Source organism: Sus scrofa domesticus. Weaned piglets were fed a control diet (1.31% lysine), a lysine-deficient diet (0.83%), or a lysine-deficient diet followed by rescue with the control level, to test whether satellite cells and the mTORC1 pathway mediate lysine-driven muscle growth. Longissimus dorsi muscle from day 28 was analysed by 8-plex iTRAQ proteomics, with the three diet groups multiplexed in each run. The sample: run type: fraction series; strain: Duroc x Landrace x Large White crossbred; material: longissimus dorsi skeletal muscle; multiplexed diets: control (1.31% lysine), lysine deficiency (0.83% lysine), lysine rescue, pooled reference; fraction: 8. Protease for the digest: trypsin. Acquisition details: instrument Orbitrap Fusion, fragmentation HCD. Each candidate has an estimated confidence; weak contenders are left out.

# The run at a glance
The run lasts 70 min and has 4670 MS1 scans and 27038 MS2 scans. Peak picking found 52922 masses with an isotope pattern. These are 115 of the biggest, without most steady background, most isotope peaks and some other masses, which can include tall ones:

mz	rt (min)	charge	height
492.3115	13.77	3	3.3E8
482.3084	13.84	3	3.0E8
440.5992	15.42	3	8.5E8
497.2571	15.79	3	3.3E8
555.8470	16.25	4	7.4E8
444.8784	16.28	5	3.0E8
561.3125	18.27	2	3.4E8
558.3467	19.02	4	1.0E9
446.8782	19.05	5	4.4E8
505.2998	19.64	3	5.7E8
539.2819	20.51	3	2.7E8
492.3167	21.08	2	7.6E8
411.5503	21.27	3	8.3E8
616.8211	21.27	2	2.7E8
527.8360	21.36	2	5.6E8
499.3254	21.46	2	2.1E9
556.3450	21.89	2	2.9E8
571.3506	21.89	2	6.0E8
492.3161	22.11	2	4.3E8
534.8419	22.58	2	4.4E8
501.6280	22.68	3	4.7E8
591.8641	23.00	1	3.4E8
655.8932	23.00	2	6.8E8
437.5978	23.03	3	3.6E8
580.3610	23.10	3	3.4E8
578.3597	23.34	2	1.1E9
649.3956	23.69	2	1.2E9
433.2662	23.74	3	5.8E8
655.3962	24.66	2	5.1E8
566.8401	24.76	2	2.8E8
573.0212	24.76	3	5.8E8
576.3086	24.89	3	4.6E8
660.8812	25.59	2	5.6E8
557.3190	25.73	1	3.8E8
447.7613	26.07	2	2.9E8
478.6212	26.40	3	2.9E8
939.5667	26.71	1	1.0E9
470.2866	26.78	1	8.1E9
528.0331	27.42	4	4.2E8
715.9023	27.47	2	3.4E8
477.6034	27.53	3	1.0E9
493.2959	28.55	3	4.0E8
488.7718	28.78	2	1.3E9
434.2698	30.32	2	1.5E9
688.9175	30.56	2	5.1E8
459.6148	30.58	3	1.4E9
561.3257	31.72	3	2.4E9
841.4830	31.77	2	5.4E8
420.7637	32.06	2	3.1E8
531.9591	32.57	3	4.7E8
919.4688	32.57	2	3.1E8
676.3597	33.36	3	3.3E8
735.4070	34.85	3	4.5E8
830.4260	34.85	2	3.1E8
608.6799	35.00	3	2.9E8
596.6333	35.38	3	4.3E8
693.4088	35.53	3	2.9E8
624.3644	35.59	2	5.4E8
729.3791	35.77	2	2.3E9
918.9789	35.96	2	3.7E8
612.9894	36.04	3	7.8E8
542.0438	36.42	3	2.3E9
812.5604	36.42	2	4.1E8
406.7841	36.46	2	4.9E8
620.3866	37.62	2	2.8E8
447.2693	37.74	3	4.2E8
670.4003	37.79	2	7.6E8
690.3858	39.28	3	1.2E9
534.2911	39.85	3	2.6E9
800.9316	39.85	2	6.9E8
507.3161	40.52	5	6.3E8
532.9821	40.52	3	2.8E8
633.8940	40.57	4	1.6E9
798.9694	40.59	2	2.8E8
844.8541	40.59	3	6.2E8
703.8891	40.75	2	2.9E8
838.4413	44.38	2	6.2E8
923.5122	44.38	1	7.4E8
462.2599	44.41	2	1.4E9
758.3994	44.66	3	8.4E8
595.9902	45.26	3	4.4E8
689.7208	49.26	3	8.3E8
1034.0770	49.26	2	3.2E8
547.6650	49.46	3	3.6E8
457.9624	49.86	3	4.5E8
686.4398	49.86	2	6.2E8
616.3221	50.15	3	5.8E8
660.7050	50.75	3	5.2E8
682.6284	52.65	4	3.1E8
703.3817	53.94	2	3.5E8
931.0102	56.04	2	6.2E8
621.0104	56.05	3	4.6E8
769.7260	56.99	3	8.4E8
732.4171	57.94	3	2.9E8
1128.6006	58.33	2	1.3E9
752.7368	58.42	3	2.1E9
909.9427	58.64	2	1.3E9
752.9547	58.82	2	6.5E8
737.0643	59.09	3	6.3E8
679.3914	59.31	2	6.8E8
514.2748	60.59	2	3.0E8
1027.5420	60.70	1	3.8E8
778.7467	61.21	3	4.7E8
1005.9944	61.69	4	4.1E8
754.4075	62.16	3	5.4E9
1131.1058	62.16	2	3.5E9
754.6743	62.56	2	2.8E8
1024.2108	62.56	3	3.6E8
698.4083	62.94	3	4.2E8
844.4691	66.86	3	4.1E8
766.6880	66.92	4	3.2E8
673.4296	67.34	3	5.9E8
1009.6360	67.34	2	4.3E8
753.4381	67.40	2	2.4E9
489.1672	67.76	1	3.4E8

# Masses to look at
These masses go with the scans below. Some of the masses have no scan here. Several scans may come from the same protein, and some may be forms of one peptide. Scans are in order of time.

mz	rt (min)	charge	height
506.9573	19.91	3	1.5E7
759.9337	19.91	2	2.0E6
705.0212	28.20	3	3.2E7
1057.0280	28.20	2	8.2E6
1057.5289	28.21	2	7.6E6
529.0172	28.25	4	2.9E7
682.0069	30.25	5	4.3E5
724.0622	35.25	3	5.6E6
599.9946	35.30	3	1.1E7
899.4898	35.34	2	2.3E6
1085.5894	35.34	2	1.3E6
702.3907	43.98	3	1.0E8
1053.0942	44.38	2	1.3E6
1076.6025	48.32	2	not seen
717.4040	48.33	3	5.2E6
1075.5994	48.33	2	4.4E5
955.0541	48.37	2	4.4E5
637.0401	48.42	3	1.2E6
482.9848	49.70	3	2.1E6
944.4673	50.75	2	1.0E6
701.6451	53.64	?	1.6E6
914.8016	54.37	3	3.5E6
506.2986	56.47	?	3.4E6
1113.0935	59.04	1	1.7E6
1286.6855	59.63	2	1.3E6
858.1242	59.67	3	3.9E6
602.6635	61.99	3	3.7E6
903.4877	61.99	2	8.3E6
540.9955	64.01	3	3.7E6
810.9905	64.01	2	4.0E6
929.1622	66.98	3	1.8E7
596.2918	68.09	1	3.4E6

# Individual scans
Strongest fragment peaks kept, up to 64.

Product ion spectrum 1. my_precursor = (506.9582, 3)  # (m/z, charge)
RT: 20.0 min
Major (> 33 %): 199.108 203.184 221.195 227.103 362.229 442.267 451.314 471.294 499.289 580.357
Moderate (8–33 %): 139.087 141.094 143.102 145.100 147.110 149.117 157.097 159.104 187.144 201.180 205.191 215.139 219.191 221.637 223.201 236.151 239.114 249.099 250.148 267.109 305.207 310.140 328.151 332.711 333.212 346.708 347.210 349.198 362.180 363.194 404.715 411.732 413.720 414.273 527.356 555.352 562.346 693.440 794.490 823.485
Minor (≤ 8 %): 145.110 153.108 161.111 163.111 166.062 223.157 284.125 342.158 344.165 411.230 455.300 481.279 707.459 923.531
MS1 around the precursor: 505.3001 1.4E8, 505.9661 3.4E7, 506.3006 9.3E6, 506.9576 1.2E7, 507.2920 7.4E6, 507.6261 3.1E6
Matched peaks:
- 451.314: y1+ +K[iTRAQ8plex]
- 580.357: y2+ +E
- 693.440: y3+ +L
- 794.490: y4+ +T
- 923.531: y5+ +E
- 362.229: b1+ +[iTRAQ8plex]-G
- 499.289: b2+ +H
- 250.148: b2++
- 363.194: b4++ +PE
- 413.720: b5++ +T
- 562.346: y2-H2O+
- 481.279: b2-H2O+
- 404.715: b5-H2O++
- 471.294: a2+
- 305.207: intact tag
Possible sequences:
* [iTRAQ8plex]-GHPETLEK[iTRAQ8plex] - 0.99

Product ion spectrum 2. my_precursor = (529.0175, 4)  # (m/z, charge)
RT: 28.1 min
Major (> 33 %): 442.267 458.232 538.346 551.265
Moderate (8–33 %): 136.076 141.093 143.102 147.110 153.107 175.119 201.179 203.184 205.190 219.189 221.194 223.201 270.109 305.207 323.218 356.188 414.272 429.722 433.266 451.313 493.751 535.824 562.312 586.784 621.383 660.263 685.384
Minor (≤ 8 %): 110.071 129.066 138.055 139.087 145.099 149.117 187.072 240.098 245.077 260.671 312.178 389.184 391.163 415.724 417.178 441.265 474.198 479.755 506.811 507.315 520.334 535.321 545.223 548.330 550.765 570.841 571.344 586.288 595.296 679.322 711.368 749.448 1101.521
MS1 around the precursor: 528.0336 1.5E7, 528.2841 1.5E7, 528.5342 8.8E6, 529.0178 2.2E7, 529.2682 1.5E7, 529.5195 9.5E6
Matched peaks:
- 451.313: y1+ +K[iTRAQ8plex]
- 538.346: y2+ +S
- 685.384: y3+ +M[Oxidation]
- 442.267: b1+ +[iTRAQ8plex]-H
- 711.368: b4+ +PGD
- 356.188: b4++
- 429.722: b5++ +F
- 458.232: b6++ +G
- 493.751: b7++ +A
- 1101.521: b8+ +D
- 551.265: b8++
- 586.784: b9++ +A
- 679.322: b11++ +QG
- 520.334: y2-H2O+
- 260.671: y2-H2O++
- 621.383: y3-CH4SO+
- 414.272: a1+
- 129.066: int. GA
- 187.072: int. AD
- 270.109: int. PGD
- 474.198: int. PGDFG
- 110.071: Imm-H
Possible sequences:
* [iTRAQ8plex]-HPGDFGADAQGAM[Oxidation]SK[iTRAQ8plex] - 0.99

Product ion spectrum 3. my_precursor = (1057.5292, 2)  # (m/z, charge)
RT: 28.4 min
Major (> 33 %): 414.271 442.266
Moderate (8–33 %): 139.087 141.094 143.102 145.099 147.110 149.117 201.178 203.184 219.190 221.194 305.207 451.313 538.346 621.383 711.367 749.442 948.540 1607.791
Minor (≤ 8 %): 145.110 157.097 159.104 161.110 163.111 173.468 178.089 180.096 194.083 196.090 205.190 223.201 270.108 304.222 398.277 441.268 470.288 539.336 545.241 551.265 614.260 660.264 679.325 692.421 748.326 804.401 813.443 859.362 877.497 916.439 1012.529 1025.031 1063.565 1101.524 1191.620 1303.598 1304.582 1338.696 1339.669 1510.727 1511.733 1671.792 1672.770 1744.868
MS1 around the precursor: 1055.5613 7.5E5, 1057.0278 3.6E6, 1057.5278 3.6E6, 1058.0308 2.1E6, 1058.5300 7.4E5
Matched peaks:
- 451.313: y1+ +K[iTRAQ8plex]
- 538.346: y2+ +S
- 813.443: y5+ +GAM[Oxidation]
- 1012.529: y7+ +AQ
- 1671.792: y14+
- 442.266: b1+ +[iTRAQ8plex]-H
- 711.367: b4+ +PGD
- 1101.524: b8+
- 551.265: b8++
- 679.325: b11++ +AQG
- 621.383: y3-CH4SO+
- 692.421: y4-CH4SO+
- 749.442: y5-CH4SO+
- 877.497: y6-CH4SO+
- 948.540: y7-CH4SO+
- 1063.565: y8-CH4SO+
- 1191.620: y10-CH4SO+
- 1338.696: y11-CH4SO+
- 1510.727: y13-CH4SO+
- 1607.791: y14-CH4SO+
- 414.271: a1+
- 1025.031: p-CH4SO++
- 270.108: int. PGD
- 1511.733: y13-CH4SO+ M+1
Possible sequences:
* [iTRAQ8plex]-HPGDFGADAQGAM[Oxidation]SK[iTRAQ8plex] selected as M+1 - 0.99

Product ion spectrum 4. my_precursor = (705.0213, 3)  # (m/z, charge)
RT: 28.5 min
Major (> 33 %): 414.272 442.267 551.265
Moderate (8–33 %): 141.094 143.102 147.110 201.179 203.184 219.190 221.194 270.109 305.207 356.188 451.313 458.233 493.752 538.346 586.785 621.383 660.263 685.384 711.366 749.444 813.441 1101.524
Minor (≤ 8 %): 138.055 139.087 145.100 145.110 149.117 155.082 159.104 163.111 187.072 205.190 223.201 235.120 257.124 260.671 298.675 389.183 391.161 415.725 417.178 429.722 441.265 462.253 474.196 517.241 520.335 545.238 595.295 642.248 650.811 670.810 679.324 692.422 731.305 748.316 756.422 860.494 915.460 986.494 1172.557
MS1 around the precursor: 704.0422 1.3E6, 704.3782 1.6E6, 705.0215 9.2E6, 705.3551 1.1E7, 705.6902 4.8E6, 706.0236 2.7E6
The same neutral mass as scan 2, in a different charge state and at about the same time. Recurring here: scan 2's b7++, b8+, b8++, b9++, b11++, y1+, y2+ and y3+.
Matched peaks:
- 451.313: y1+ +K[iTRAQ8plex]
- 538.346: y2+ +S
- 685.384: y3+ +M[Oxidation]
- 756.422: y4+ +A
- 813.441: y5+ +G
- 442.267: b1+ +[iTRAQ8plex]-H
- 298.675: b3++ +PG
- 711.366: b4+ +D
- 356.188: b4++
- 429.722: b5++ +F
- 915.460: b6+ +G
- 458.233: b6++
- 986.494: b7+ +A
- 493.752: b7++
- 1101.524: b8+ +D
- 551.265: b8++
- 1172.557: b9+ +A
- 586.785: b9++
- 650.811: b10++ +Q
- 679.324: b11++ +G
- 520.335: y2-H2O+
- 260.671: y2-H2O++
- 621.383: y3-CH4SO+
- 692.422: y4-CH4SO+
- 749.444: y5-CH4SO+
- 462.253: y6-H2O++
- 670.810: b11-NH3++
- 414.272: a1+
- 155.082: int. PG
- 187.072: int. AD
- 257.124: int. AQG
- 270.109: int. PGD
- 391.161: int. DFGA
- 417.178: int. PGDF
- 474.196: int. PGDFG
Possible sequences:
* [iTRAQ8plex]-HPGDFGADAQGAM[Oxidation]SK[iTRAQ8plex] - 0.99

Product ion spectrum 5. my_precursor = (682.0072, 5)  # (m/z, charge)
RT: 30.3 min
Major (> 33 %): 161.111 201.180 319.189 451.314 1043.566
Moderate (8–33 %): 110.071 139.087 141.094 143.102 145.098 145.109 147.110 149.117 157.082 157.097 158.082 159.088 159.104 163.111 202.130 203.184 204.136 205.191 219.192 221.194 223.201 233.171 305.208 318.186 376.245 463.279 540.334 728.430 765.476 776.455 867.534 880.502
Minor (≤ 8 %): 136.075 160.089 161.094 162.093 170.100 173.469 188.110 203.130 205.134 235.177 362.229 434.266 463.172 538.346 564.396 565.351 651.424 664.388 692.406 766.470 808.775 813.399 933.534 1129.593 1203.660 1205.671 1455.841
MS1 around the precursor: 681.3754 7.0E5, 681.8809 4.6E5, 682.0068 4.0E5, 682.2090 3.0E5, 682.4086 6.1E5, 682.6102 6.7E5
Matched peaks:
- 451.314: y1+ +K[iTRAQ8plex]
- 538.346: y2+ +S
- 565.351: y8++
- 1455.841: y12+
- 728.430: y12++
- 776.455: y18+++
- 376.245: b1+ +[iTRAQ8plex]-A
- 463.279: b2+ +S
- 540.334: b5++ +PSK[iTRAQ8plex]
- 305.208: intact tag
Possible sequences:
* [iTRAQ8plex]-ASPSK[iTRAQ8plex]PASPSK[iTRAQ8plex]PASAPAIRPGSK[iTRAQ8plex] - 0.90

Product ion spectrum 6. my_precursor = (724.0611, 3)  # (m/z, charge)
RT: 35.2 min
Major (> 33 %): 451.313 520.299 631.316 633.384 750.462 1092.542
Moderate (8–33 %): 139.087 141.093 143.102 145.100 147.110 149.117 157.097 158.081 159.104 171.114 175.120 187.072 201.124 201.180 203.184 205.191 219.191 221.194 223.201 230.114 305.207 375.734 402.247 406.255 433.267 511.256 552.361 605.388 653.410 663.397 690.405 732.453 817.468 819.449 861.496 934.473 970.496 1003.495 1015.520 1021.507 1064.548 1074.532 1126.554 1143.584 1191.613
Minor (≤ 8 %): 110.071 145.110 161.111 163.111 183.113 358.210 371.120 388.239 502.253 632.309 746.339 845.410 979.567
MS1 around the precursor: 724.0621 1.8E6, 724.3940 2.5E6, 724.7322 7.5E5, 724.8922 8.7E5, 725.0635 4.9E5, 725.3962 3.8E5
Matched peaks:
- 451.313: y1+ +K[iTRAQ8plex]
- 552.361: y2+ +T
- 653.410: y3+ +T
- 750.462: y4+ +P
- 375.734: y4++
- 979.567: y6+ +TQ
- 406.255: b1+ +[iTRAQ8plex]-T
- 520.299: b2+ +N
- 633.384: b3+ +I
- 690.405: b4+ +G
- 819.449: b5+ +E
- 934.473: b6+ +D
- 1021.507: b7+ +S
- 1092.542: b8+ +A
- 1191.613: b9+ +V
- 732.453: y4-H2O+
- 861.496: y5-NH3+
- 1003.495: b7-H2O+
- 1074.532: b8-H2O+
- 605.388: a3+
- 1064.548: a8+
- 171.114: int. IG
- 183.113: int. VT-H2O
- 187.072: int. GE
- 201.124: int. VT
- 230.114: int. TQ
Possible sequences:
* [iTRAQ8plex]-TNIGEDSAVTQPTTK[iTRAQ8plex] - 0.99

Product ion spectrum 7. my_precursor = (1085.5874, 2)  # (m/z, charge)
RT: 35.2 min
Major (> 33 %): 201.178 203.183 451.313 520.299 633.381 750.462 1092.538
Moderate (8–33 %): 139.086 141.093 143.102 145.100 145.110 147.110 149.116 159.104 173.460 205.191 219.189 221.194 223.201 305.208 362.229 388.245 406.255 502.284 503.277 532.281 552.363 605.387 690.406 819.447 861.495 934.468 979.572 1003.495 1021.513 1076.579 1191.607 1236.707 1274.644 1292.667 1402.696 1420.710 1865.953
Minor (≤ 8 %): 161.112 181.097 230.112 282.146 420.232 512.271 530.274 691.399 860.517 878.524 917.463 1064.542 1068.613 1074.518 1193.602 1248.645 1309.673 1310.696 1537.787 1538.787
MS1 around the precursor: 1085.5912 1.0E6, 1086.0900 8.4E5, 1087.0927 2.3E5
Same neutral mass as scan 6, in a different charge state and at about the same time. The peaks in common include scan 6's b6+, b7+, b8+, b9+, y1+, y2+, y4+ and y6+.
Matched peaks:
- 451.313: y1+ +K[iTRAQ8plex]
- 552.363: y2+ +T
- 750.462: y4+ +PT
- 878.524: y5+ +Q
- 979.572: y6+ +T
- 1236.707: y9+ +SAV
- 1537.787: y12+ +GED
- 406.255: b1+ +[iTRAQ8plex]-T
- 520.299: b2+ +N
- 633.381: b3+ +I
- 690.406: b4+ +G
- 819.447: b5+ +E
- 934.468: b6+ +D
- 1021.513: b7+ +S
- 1092.538: b8+ +A
- 1191.607: b9+ +V
- 1292.667: b10+ +T
- 1420.710: b11+ +Q
- 860.517: y5-H2O+
- 861.495: y5-NH3+
- 502.284: b2-H2O+
- 503.277: b2-NH3+
- 917.463: b6-NH3+
- 1003.495: b7-H2O+
- 1074.518: b8-H2O+
- 1274.644: b10-H2O+
- 1402.696: b11-H2O+
- 605.387: a3+
- 1064.542: a8+
- 1076.579: p-H2O++
- 230.112: int. TQ
- 305.208: intact tag
- 1538.787: y12+ M+1
Possible sequences:
* [iTRAQ8plex]-TNIGEDSAVTQPTTK[iTRAQ8plex] - 0.99

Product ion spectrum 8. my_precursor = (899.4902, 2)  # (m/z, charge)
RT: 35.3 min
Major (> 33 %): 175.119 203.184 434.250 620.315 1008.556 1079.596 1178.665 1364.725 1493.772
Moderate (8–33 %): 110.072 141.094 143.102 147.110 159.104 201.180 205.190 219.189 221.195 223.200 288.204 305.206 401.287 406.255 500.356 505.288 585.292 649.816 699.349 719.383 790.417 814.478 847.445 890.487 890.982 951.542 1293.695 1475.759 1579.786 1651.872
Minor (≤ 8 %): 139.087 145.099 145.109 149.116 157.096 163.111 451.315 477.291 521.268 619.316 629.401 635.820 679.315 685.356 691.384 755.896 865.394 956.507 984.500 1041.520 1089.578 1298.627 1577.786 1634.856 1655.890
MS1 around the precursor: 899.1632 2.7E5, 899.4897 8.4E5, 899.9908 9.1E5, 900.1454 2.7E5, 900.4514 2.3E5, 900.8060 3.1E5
Matched peaks:
- 175.119: y1+ +R
- 288.204: y2+ +I
- 401.287: y3+ +L
- 500.356: y4+ +V
- 629.401: y5+ +E
- 814.478: y7+ +GQ
- 951.542: y8+ +H
- 1008.556: y9+ +G
- 1079.596: y10+ +A
- 1178.665: y11+ +V
- 1293.695: y12+ +D
- 1364.725: y13+ +A
- 434.250: b1+ +[iTRAQ8plex]-E
- 505.288: b2+ +A
- 620.315: b3+ +D
- 719.383: b4+ +V
- 790.417: b5+ +A
- 847.445: b6+ +G
- 984.500: b7+ +H
- 1041.520: b8+ +G
- 521.268: b8++
- 585.292: b9++ +Q
- 1298.627: b10+ +E
- 649.816: b10++
- 699.349: b11++ +V
- 755.896: b12++ +L
- 1493.772: b12-NH3+
- 406.255: a1+
- 477.291: a2+
- 956.507: a7+
- 890.487: p-H2O++
- 890.982: p-NH3++
- 110.072: Imm-H
Possible sequences:
* [iTRAQ8plex]-EADVAGHGQEVLIR - 0.99

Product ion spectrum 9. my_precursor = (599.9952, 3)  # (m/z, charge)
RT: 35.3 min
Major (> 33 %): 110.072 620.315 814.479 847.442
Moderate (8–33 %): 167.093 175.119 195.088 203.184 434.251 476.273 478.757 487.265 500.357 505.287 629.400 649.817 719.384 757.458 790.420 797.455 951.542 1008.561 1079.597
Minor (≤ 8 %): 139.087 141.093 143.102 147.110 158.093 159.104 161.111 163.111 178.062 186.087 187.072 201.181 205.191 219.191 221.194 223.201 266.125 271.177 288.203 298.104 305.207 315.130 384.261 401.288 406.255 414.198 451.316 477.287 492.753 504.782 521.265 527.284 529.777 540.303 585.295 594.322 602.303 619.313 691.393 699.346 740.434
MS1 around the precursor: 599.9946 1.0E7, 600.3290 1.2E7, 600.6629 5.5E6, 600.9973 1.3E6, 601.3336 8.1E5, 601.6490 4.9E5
Same neutral mass as scan 8, at another charge and at about the same time. The peaks in common include scan 8's y2+, y3+, y4+, y5+, y7+, y8+, y9+ and y10+.
Matched peaks:
- 175.119: y1+ +R
- 288.203: y2+ +I
- 401.288: y3+ +L
- 500.357: y4+ +V
- 629.400: y5+ +E
- 757.458: y6+ +Q
- 814.479: y7+ +G
- 951.542: y8+ +H
- 476.273: y8++
- 1008.561: y9+ +G
- 504.782: y9++
- 1079.597: y10+ +A
- 540.303: y10++
- 434.251: b1+ +[iTRAQ8plex]-E
- 505.287: b2+ +A
- 620.315: b3+ +D
- 719.384: b4+ +V
- 790.420: b5+ +A
- 847.442: b6+ +G
- 492.753: b7++ +H
- 521.265: b8++ +G
- 585.295: b9++ +Q
- 649.817: b10++ +E
- 699.346: b11++ +V
- 158.093: y1-NH3+
- 271.177: y2-NH3+
- 384.261: y3-NH3+
- 740.434: y6-NH3+
- 797.455: y7-NH3+
- 602.303: b3-H2O+
- 406.255: a1+
- 691.393: a4+
- 594.322: p-NH3+++
- 167.093: int. GH-CO
- 186.087: int. GQ
- 187.072: int. AD
- 195.088: int. GH
- 266.125: int. AGH
- 315.130: int. GQE
- 414.198: int. GQEV
- 110.072: Imm-H
Possible sequences:
* [iTRAQ8plex]-EADVAGHGQEVLIR - 0.99

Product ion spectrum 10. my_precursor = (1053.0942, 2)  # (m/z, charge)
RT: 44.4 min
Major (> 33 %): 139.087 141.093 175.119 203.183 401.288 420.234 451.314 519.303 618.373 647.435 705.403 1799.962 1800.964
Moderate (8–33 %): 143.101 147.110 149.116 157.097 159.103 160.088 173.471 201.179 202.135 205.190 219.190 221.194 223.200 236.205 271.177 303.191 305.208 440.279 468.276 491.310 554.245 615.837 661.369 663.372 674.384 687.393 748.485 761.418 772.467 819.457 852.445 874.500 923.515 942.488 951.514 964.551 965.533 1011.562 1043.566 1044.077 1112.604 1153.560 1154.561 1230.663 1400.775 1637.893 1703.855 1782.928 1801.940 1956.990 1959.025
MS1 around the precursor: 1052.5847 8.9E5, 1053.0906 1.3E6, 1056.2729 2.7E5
Matched peaks:
- 451.314: y1+ +K[iTRAQ8plex]
- 647.435: y3+ +PV
- 748.485: y4+ +T
- 1400.775: y10+
- 420.234: b1+ +[iTRAQ8plex]-D
- 519.303: b2+ +V
- 618.373: b3+ +V
- 705.403: b4+ +S
- 687.393: b4-H2O+
- 491.310: a2+
- 1044.077: p-H2O++
- 554.245: int. PPETE
- 305.208: intact tag
Possible sequences:
* [iTRAQ8plex]-DVVSPPETEVTPVK[iTRAQ8plex] - 0.99

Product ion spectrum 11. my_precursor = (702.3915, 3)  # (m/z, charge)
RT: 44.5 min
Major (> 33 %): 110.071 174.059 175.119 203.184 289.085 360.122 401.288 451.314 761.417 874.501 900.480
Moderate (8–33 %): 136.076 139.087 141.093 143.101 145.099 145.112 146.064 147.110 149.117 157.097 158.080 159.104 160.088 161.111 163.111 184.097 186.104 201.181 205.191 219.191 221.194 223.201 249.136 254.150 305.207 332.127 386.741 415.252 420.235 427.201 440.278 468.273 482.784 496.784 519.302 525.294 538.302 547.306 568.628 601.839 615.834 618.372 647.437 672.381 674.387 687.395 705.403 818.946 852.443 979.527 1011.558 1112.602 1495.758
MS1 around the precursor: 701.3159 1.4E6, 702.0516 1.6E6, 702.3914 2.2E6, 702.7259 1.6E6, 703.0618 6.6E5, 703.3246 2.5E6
Matched peaks:
- 451.314: y1+ +K[iTRAQ8plex]
- 647.437: y3+ +PV
- 420.235: b1+ +[iTRAQ8plex]-D
- 519.302: b2+ +V
- 618.372: b3+ +V
- 705.403: b4+ +S
- 687.395: b4-H2O+
- 305.207: intact tag
Possible sequences:
* [iTRAQ8plex]-DVVSPPETEVTPVK[iTRAQ8plex] - 0.45

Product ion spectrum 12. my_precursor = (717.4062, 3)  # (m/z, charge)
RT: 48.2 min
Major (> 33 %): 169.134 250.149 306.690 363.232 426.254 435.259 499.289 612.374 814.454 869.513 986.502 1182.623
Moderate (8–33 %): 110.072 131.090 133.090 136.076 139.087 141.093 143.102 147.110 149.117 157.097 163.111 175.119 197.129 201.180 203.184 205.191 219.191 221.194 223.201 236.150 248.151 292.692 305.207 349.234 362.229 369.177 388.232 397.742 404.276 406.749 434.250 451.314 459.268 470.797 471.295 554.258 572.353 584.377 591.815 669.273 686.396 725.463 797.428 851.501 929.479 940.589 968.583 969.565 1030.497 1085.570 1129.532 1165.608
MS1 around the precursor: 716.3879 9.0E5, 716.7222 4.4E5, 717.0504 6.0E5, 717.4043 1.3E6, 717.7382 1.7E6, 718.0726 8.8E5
Matched peaks:
- 175.119: y1+ +R
- 388.232: y4+ +GGV
- 459.268: y5+ +A
- 572.353: y6+ +L
- 686.396: y7+ +N
- 814.454: y8+ +Q
- 929.479: y9+ +D
- 986.502: y10+ +G
- 1085.570: y11+ +V
- 1182.623: y12+ +P
- 591.815: y12++
- 362.229: b1+ +[iTRAQ8plex]-G
- 499.289: b2+ +H
- 250.149: b2++
- 612.374: b3+ +L
- 306.690: b3++
- 725.463: b4+ +L
- 363.232: b4++
- 406.749: b5++ +S
- 869.513: b6+ +G
- 435.259: b6++
- 968.583: b7+ +V
- 797.428: y8-NH3+
- 1165.608: y12-NH3+
- 397.742: b5-H2O++
- 851.501: b6-H2O+
- 426.254: b6-H2O++
- 471.295: a2+
- 584.377: a3+
- 940.589: a7+
- 157.097: int. GV
- 169.134: int. VP-CO
- 197.129: int. VP
- 369.177: int. PVGD
- 110.072: Imm-H
Possible sequences:
* [iTRAQ8plex]-GHLLSGVPVGDQNLAGGVR - 0.99

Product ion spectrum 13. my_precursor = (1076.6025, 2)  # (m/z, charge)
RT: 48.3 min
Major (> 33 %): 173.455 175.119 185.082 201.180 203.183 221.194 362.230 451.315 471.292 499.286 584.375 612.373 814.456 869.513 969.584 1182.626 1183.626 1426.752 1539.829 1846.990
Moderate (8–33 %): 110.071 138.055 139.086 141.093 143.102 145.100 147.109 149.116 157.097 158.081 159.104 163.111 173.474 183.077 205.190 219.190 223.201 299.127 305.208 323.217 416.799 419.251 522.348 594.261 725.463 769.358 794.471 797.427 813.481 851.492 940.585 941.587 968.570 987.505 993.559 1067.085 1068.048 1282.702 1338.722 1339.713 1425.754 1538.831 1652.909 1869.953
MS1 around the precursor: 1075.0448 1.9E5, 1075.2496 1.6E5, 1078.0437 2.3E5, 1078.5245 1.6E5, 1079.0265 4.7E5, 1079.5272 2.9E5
Matched peaks:
- 175.119: y1+ +R
- 814.456: y8+
- 1182.626: y12+
- 1338.722: y14+ +GV
- 1425.754: y15+ +S
- 1538.831: y16+ +L
- 362.230: b1+ +[iTRAQ8plex]-G
- 499.286: b2+ +H
- 612.373: b3+ +L
- 725.463: b4+ +L
- 869.513: b6+ +SG
- 968.570: b7+ +V
- 797.427: y8-NH3+
- 794.471: b5-H2O+
- 851.492: b6-H2O+
- 471.292: a2+
- 584.375: a3+
- 940.585: a7+
- 1067.085: p-NH3++
- 157.097: int. GV
- 110.071: Imm-H
- 941.587: a7+ M+1
- 1183.626: y12+ M+1
- 1426.752: y15+ M+1
- 1539.829: y16+ M+1
Possible sequences:
* [iTRAQ8plex]-GHLLSGVPVGDQNLAGGVR selected as M+2 - 0.99

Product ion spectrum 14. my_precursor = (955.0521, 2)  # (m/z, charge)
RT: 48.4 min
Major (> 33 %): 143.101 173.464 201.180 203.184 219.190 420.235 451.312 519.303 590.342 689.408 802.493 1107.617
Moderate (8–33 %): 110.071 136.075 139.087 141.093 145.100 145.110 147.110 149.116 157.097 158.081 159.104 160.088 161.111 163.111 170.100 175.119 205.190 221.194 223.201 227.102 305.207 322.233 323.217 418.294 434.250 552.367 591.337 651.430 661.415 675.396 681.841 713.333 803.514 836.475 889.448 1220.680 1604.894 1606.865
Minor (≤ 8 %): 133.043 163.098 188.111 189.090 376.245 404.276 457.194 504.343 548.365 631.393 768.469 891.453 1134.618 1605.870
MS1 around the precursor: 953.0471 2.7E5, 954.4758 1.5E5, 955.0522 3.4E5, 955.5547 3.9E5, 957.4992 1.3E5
Matched peaks:
- 451.312: y1+ +K[iTRAQ8plex]
- 552.367: y2+ +T
- 651.430: y3+ +V
- 1107.617: y7+
- 1220.680: y8+ +L
- 420.235: b1+ +[iTRAQ8plex]-D
- 519.303: b2+ +V
- 590.342: b3+ +A
- 689.408: b4+ +V
- 802.493: b5+ +L
- 661.415: a4+
Possible sequences:
* [iTRAQ8plex]-DVAVLPETEVTK[iTRAQ8plex] - 0.99

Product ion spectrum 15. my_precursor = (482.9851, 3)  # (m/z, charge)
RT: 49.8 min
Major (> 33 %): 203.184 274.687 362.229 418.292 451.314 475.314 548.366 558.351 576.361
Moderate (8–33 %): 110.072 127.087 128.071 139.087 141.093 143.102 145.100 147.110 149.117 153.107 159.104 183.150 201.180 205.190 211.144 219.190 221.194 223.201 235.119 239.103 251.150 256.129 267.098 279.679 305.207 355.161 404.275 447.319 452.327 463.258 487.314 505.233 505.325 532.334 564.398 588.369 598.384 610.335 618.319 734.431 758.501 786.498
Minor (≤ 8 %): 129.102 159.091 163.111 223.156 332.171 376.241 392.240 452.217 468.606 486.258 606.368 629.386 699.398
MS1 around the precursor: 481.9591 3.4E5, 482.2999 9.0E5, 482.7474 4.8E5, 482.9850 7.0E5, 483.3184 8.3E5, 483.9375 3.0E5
Matched peaks:
- 451.314: y1+ +K[iTRAQ8plex]
- 548.366: y2+ +P
- 274.687: y2++
- 362.229: b1+ +[iTRAQ8plex]-G
- 475.314: b2+ +L
- 576.361: b3+ +T
- 786.498: b5+ +PL
- 558.351: b3-H2O+
- 447.319: a2+
- 758.501: a5+
- 305.207: intact tag
Possible sequences:
* [iTRAQ8plex]-GLTPLLPK[iTRAQ8plex] - 0.80

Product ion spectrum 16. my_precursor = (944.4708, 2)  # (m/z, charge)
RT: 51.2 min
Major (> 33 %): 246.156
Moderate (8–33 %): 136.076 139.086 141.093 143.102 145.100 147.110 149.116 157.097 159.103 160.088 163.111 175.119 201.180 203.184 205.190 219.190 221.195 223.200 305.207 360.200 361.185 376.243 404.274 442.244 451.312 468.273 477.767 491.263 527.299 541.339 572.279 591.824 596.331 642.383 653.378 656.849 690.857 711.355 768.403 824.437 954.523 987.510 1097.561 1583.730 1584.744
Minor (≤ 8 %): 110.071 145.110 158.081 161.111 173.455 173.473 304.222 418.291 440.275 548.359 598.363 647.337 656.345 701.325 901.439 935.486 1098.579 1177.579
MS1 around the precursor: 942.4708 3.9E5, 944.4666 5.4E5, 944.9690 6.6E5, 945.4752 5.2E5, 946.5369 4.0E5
Matched peaks:
- 175.119: y1+ +R
- 246.156: y2+ +A
- 361.185: y3+ +N[Deamidated]
- 572.279: y5+ +PN
- 701.325: y6+ +E
- 901.439: y8+ +TV
- 1177.579: y10+ +LY
- 468.273: b1+ +[iTRAQ8plex]-Y
- 596.331: b2+ +Q
- 711.355: b3+ +D
- 824.437: b4+ +L
- 987.510: b5+ +Y
- 440.275: a1+
- 935.486: p-H2O++
- 136.076: Imm-Y
Possible sequences:
* [iTRAQ8plex]-YQDLYTVEPNN[Deamidated]AR - 0.95
* [iTRAQ8plex]-YQDLYTVEPN[Deamidated]NAR - 0.05
Localization is not certain.

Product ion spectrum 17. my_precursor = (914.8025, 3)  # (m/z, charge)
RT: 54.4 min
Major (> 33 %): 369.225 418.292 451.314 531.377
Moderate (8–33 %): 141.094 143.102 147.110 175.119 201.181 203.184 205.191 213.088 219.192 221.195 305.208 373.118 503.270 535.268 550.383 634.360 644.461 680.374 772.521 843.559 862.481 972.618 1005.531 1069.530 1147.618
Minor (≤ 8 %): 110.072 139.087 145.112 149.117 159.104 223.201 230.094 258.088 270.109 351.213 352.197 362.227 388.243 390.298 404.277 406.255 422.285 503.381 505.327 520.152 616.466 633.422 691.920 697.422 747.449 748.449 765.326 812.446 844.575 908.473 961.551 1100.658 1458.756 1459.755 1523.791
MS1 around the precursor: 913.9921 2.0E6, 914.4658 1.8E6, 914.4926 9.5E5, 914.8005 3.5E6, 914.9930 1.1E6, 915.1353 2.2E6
Matched peaks:
- 451.314: y1+ +K[iTRAQ8plex]
- 550.383: y2+ +V
- 697.422: y3+ +M[Oxidation]
- 812.446: y4+ +D
- 1069.530: y6+ +PC[Carbamidomethyl]
- 535.268: y6++
- 418.292: b1+ +[iTRAQ8plex]-L
- 531.377: b2+ +L
- 644.461: b3+ +I
- 772.521: b4+ +Q
- 843.559: b5+ +A
- 1100.658: b7+ +EQ
- 633.422: y3-CH4SO+
- 748.449: y4-CH4SO+
- 1005.531: y6-CH4SO+
- 503.270: y6-CH4SO++
- 390.298: a1+
- 503.381: a2+
- 616.466: a3+
- 908.473: p-H2O+++
- 270.109: int. DGP
- 373.118: int. DPC[Carbamidomethyl]
- 520.152: int. PC[Carbamidomethyl]DM[Oxidation]
Possible sequences:
* [iTRAQ8plex]-LLIQAEQTSDGPDPC[Carbamidomethyl]DM[Oxidation]VK[iTRAQ8plex] selected as M+1 - 0.99

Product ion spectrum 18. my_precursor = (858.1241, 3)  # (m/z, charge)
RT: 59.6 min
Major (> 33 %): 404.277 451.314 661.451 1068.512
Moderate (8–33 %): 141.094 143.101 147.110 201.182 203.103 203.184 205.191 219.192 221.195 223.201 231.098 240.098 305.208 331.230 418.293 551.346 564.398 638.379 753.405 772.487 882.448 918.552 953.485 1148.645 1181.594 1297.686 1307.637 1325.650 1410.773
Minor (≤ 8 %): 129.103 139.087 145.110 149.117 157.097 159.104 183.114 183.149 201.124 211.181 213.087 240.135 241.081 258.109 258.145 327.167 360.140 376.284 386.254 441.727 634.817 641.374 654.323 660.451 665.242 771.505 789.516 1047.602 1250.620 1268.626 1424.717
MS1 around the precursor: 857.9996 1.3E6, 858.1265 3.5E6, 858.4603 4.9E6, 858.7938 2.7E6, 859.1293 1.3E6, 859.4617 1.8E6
Matched peaks:
- 451.314: y1+ +K[iTRAQ8plex]
- 564.398: y2+ +L
- 661.451: y3+ +P
- 331.230: y3++
- 789.516: y4+ +Q
- 918.552: y5+ +E
- 1047.602: y6+ +E
- 1148.645: y7+ +T
- 404.277: b1+ +[iTRAQ8plex]-V
- 551.346: b2+ +F
- 638.379: b3+ +S
- 753.405: b4+ +D
- 882.448: b5+ +E
- 953.485: b6+ +A
- 1068.512: b7+ +D
- 1181.594: b8+ +L
- 1268.626: b9+ +S
- 1325.650: b10+ +G
- 1424.717: b11+ +V
- 771.505: y4-H2O+
- 772.487: y4-NH3+
- 1250.620: b9-H2O+
- 1307.637: b10-H2O+
- 376.284: a1+
- 129.103: int. GV-CO
- 157.097: int. GV
- 183.114: int. LS-H2O
- 201.124: int. LS
- 203.103: int. TE-CO
- 213.087: int. TE-H2O
- 231.098: int. TE
- 240.098: int. EQ-H2O
- 240.135: int. LSG-H2O
- 258.109: int. EQ
- 258.145: int. LSG
- 360.140: int. TEE
Possible sequences:
* [iTRAQ8plex]-VFSDEADLSGVTEEQPLK[iTRAQ8plex] - 0.99

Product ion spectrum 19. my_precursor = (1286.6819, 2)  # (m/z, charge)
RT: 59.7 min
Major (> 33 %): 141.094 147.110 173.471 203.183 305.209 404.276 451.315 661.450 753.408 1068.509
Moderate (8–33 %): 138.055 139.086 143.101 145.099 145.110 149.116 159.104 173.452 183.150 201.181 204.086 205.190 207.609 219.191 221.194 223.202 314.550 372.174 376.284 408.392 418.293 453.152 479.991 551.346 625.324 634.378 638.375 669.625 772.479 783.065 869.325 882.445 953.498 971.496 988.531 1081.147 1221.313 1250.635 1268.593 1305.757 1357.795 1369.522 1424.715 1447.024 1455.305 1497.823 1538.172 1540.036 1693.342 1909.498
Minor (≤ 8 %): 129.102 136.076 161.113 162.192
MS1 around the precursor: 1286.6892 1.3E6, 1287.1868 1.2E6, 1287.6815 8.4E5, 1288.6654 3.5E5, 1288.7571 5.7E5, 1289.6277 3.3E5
Same neutral mass as scan 18, in a different charge state and at about the same time. Shared peaks include scan 18's b2+, b3+, b4+, b5+, b7+, b11+, y1+ and y3+.
Matched peaks:
- 451.315: y1+ +K[iTRAQ8plex]
- 661.450: y3+ +PL
- 404.276: b1+ +[iTRAQ8plex]-V
- 551.346: b2+ +F
- 638.375: b3+ +S
- 753.408: b4+ +D
- 882.445: b5+ +E
- 1068.509: b7+ +AD
- 1424.715: b11+
- 772.479: y4-NH3+
- 376.284: a1+
- 305.209: intact tag
Possible sequences:
* [iTRAQ8plex]-VFSDEADLSGVTEEQPLK[iTRAQ8plex] - 0.99

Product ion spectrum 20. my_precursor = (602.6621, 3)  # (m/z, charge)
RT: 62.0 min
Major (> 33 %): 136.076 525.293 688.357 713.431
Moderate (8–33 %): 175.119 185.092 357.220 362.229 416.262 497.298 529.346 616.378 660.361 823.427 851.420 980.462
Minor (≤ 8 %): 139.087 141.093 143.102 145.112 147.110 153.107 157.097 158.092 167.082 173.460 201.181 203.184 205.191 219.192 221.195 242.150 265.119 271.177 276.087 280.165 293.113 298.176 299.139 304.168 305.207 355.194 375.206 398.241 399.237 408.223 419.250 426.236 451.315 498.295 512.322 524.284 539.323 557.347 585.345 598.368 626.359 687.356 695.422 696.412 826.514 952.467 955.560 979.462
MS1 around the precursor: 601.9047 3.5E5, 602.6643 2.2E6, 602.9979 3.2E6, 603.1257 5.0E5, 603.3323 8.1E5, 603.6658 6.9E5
Matched peaks:
- 175.119: y1+ +R
- 416.262: y4+ +GAI
- 529.346: y5+ +I
- 616.378: y6+ +S
- 713.431: y7+ +P
- 357.220: y7++
- 826.514: y8+ +I
- 955.560: y9+ +E
- 362.229: b1+ +[iTRAQ8plex]-G
- 525.293: b2+ +Y
- 688.357: b3+ +Y
- 851.420: b4+ +Y
- 980.462: b5+ +E
- 158.092: y1-NH3+
- 271.177: y2-NH3+
- 399.237: y4-NH3+
- 512.322: y5-NH3+
- 598.368: y6-H2O+
- 695.422: y7-H2O+
- 696.412: y7-NH3+
- 497.298: a2+
- 660.361: a3+
- 823.427: a4+
- 952.467: a5+
- 157.097: int. PS-CO
- 167.082: int. PS-H2O
- 185.092: int. PS
- 242.150: int. IGA
- 265.119: int. YE-CO
- 280.165: int. IPS-H2O
- 293.113: int. YE
- 298.176: int. IPS
- 426.236: int. PSIGA
- 539.323: int. PSIGAI
- 136.076: Imm-Y
Possible sequences:
* [iTRAQ8plex]-GYYYEIPSIGAIR - 0.99

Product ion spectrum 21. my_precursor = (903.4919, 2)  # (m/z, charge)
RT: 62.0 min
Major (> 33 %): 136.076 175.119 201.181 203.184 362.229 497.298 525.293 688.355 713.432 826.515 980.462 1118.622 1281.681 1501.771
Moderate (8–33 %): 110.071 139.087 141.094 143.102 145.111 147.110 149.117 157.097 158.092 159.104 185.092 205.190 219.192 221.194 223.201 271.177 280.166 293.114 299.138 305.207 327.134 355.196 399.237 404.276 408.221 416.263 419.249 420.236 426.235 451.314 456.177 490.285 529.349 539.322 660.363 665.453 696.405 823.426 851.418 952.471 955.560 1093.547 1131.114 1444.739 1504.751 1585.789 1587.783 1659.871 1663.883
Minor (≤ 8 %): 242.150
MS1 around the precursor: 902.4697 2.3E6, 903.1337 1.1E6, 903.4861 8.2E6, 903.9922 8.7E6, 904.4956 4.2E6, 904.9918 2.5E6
Same neutral mass as scan 20, at another charge and at about the same time. Shared peaks include scan 20's b4+, b5+, y1+, y4+, y5+, y7+, y8+ and y9+.
Matched peaks:
- 175.119: y1+ +R
- 416.263: y4+ +GAI
- 529.349: y5+ +I
- 713.432: y7+ +PS
- 826.515: y8+ +I
- 955.560: y9+ +E
- 1118.622: y10+ +Y
- 1281.681: y11+ +Y
- 1444.739: y12+ +Y
- 362.229: b1+ +[iTRAQ8plex]-G
- 525.293: b2+ +Y
- 688.355: b3+ +Y
- 851.418: b4+ +Y
- 980.462: b5+ +E
- 1093.547: b6+ +I
- 158.092: y1-NH3+
- 271.177: y2-NH3+
- 399.237: y4-NH3+
- 696.405: y7-NH3+
- 497.298: a2+
- 660.363: a3+
- 823.426: a4+
- 952.471: a5+
- 157.097: int. PS-CO
- 185.092: int. PS
- 242.150: int. IGA
- 293.114: int. YE
- 299.138: int. YY-CO
- 327.134: int. YY
- 355.196: int. PSIG
- 426.235: int. PSIGA
- 456.177: int. YYE
- 539.322: int. PSIGAI
- 136.076: Imm-Y
Possible sequences:
* [iTRAQ8plex]-GYYYEIPSIGAIR - 0.99

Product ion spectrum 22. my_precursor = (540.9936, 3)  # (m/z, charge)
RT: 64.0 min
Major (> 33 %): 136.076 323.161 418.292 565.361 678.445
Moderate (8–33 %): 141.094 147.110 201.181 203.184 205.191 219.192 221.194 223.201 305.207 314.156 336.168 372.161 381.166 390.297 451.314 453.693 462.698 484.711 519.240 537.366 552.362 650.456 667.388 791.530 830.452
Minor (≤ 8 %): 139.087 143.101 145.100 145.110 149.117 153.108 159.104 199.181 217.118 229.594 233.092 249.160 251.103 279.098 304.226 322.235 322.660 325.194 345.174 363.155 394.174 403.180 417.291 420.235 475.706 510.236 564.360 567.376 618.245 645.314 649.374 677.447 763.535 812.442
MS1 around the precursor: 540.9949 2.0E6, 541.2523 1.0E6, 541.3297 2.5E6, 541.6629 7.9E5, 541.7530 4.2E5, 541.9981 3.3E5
Matched peaks:
- 451.314: y1+ +K[iTRAQ8plex]
- 552.362: y2+ +T
- 667.388: y3+ +D
- 830.452: y4+ +Y
- 418.292: b1+ +[iTRAQ8plex]-L
- 565.361: b2+ +F
- 678.445: b3+ +L
- 791.530: b4+ +I
- 649.374: y3-H2O+
- 325.194: y3-H2O++
- 812.442: y4-H2O+
- 390.297: a1+
- 537.366: a2+
- 650.456: a3+
- 763.535: a4+
- 251.103: int. YD-CO
- 279.098: int. YD
- 136.076: Imm-Y
Possible sequences:
* [iTRAQ8plex]-LFLIYDTK[iTRAQ8plex] - 0.99

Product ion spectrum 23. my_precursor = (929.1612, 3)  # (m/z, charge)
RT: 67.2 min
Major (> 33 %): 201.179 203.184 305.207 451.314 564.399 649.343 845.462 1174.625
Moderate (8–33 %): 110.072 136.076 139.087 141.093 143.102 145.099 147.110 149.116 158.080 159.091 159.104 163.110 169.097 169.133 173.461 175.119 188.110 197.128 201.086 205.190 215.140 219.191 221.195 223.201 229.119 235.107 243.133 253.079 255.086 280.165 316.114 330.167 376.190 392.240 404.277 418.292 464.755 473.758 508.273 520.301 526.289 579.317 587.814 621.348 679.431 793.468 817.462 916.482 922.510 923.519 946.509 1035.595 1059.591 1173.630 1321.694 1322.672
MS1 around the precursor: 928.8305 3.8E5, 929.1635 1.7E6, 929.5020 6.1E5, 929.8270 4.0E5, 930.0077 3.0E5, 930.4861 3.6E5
Matched peaks:
- 451.314: y1+ +K[iTRAQ8plex]
- 564.399: y2+ +I
- 679.431: y3+ +D
- 793.468: y4+ +N
- 922.510: y5+ +E
- 1035.595: y6+ +L
- 392.240: b1+ +[iTRAQ8plex]-S
- 520.301: b2+ +Q
- 649.343: b3+ +E
- 845.462: b5+ +PV
- 946.509: b6+ +T
- 1059.591: b7+ +L
- 1174.625: b8+ +D
- 1321.694: b9+ +F
- 621.348: a3+
- 316.114: int. DAE
- 330.167: int. TLD
- 923.519: y5+ M+1
Possible sequences:
* [iTRAQ8plex]-SQEPVTLDFLDAELENDIK[iTRAQ8plex] selected as M+1 - 0.99

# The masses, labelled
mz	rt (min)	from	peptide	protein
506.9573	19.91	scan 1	[iTRAQ8plex]-GHPETLEK[iTRAQ8plex]	MB
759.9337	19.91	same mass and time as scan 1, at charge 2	[iTRAQ8plex]-GHPETLEK[iTRAQ8plex]	MB
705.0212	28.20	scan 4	[iTRAQ8plex]-HPGDFGADAQGAM[Oxidation]SK[iTRAQ8plex]	MB
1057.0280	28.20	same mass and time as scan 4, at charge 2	[iTRAQ8plex]-HPGDFGADAQGAM[Oxidation]SK[iTRAQ8plex]	MB
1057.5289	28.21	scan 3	[iTRAQ8plex]-HPGDFGADAQGAM[Oxidation]SK[iTRAQ8plex] selected as M+1	MB
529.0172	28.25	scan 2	[iTRAQ8plex]-HPGDFGADAQGAM[Oxidation]SK[iTRAQ8plex]	MB
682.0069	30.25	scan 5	[iTRAQ8plex]-ASPSK[iTRAQ8plex]PASPSK[iTRAQ8plex]PASAPAIRPGSK[iTRAQ8plex]	Microtubule-associated protein (A0A480TI18)
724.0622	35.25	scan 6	[iTRAQ8plex]-TNIGEDSAVTQPTTK[iTRAQ8plex]	Microtubule-associated protein (A0A480TI18)
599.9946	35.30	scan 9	[iTRAQ8plex]-EADVAGHGQEVLIR	MB
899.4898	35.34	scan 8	[iTRAQ8plex]-EADVAGHGQEVLIR	MB
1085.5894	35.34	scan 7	[iTRAQ8plex]-TNIGEDSAVTQPTTK[iTRAQ8plex]	Microtubule-associated protein (A0A480TI18)
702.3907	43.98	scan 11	[iTRAQ8plex]-DVVSPPETEVTPVK[iTRAQ8plex] (only a guess)	Microtubule-associated protein (A0A480TI18), if the peptide is right
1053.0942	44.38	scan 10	[iTRAQ8plex]-DVVSPPETEVTPVK[iTRAQ8plex]	Microtubule-associated protein (A0A480TI18)
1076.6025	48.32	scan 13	[iTRAQ8plex]-GHLLSGVPVGDQNLAGGVR selected as M+2	Microtubule-associated protein (A0A480TI18)
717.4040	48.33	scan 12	[iTRAQ8plex]-GHLLSGVPVGDQNLAGGVR	Microtubule-associated protein (A0A480TI18)
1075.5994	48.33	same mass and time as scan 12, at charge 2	[iTRAQ8plex]-GHLLSGVPVGDQNLAGGVR	Microtubule-associated protein (A0A480TI18)
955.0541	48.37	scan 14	[iTRAQ8plex]-DVAVLPETEVTK[iTRAQ8plex]	Microtubule-associated protein (A0A480TI18)
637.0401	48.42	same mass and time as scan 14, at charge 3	[iTRAQ8plex]-DVAVLPETEVTK[iTRAQ8plex]	Microtubule-associated protein (A0A480TI18)
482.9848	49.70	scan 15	[iTRAQ8plex]-GLTPLLPK[iTRAQ8plex] (uncertain)	Microtubule-associated protein (A0A480TI18), if the peptide is right
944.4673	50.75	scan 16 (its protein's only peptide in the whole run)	[iTRAQ8plex]-YQDLYTVEPNN[Deamidated]AR (site uncertain)	CACNA2D1 (rests on one peptide)
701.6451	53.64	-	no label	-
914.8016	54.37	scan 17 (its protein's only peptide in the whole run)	[iTRAQ8plex]-LLIQAEQTSDGPDPC[Carbamidomethyl]DM[Oxidation]VK[iTRAQ8plex] selected as M+1	CACNA2D1 (rests on one peptide)
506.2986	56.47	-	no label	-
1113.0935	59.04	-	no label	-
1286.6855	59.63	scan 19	[iTRAQ8plex]-VFSDEADLSGVTEEQPLK[iTRAQ8plex]	SERPINA1
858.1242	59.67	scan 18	[iTRAQ8plex]-VFSDEADLSGVTEEQPLK[iTRAQ8plex]	SERPINA1
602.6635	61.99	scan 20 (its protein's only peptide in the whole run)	[iTRAQ8plex]-GYYYEIPSIGAIR	CACNA2D1 (rests on one peptide)
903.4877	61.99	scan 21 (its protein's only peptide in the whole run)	[iTRAQ8plex]-GYYYEIPSIGAIR	CACNA2D1 (rests on one peptide)
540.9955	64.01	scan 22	[iTRAQ8plex]-LFLIYDTK[iTRAQ8plex]	SERPINA1
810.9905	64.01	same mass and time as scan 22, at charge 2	[iTRAQ8plex]-LFLIYDTK[iTRAQ8plex]	SERPINA1
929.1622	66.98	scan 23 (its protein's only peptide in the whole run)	[iTRAQ8plex]-SQEPVTLDFLDAELENDIK[iTRAQ8plex] selected as M+1	CACNA2D1 (rests on one peptide)
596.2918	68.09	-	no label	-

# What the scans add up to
- Scans 1, 2, 3, 4, 8 and 9: 3 peptides of Myoglobin (MB, P02189). These scans cover residues 19-32, 36-43 and 120-134 of its 154 residues.
- Scans 5, 6, 7, 10, 12, 13 and 14: 5 peptides of Microtubule-associated protein (A0A480TI18). These scans cover residues 452-465, 508-519, 1259-1273, 1525-1543 and 1865-1887 of its 2298 residues. Scans 11 and 15 may belong here too.
- Scans 16, 17, 20, 21 and 23: 4 peptides of Calcium voltage-gated channel auxiliary subunit alpha2delta 1 (CACNA2D1, A0A4X1SL12). These scans cover residues 64-76, 408-420, 553-571 and 1037-1055 of its 1110 residues.
- Scans 18, 19 and 22: 2 peptides of Alpha-1-antitrypsin (SERPINA1, P50447). These scans cover residues 338-355 and 398-405 of its 421 residues.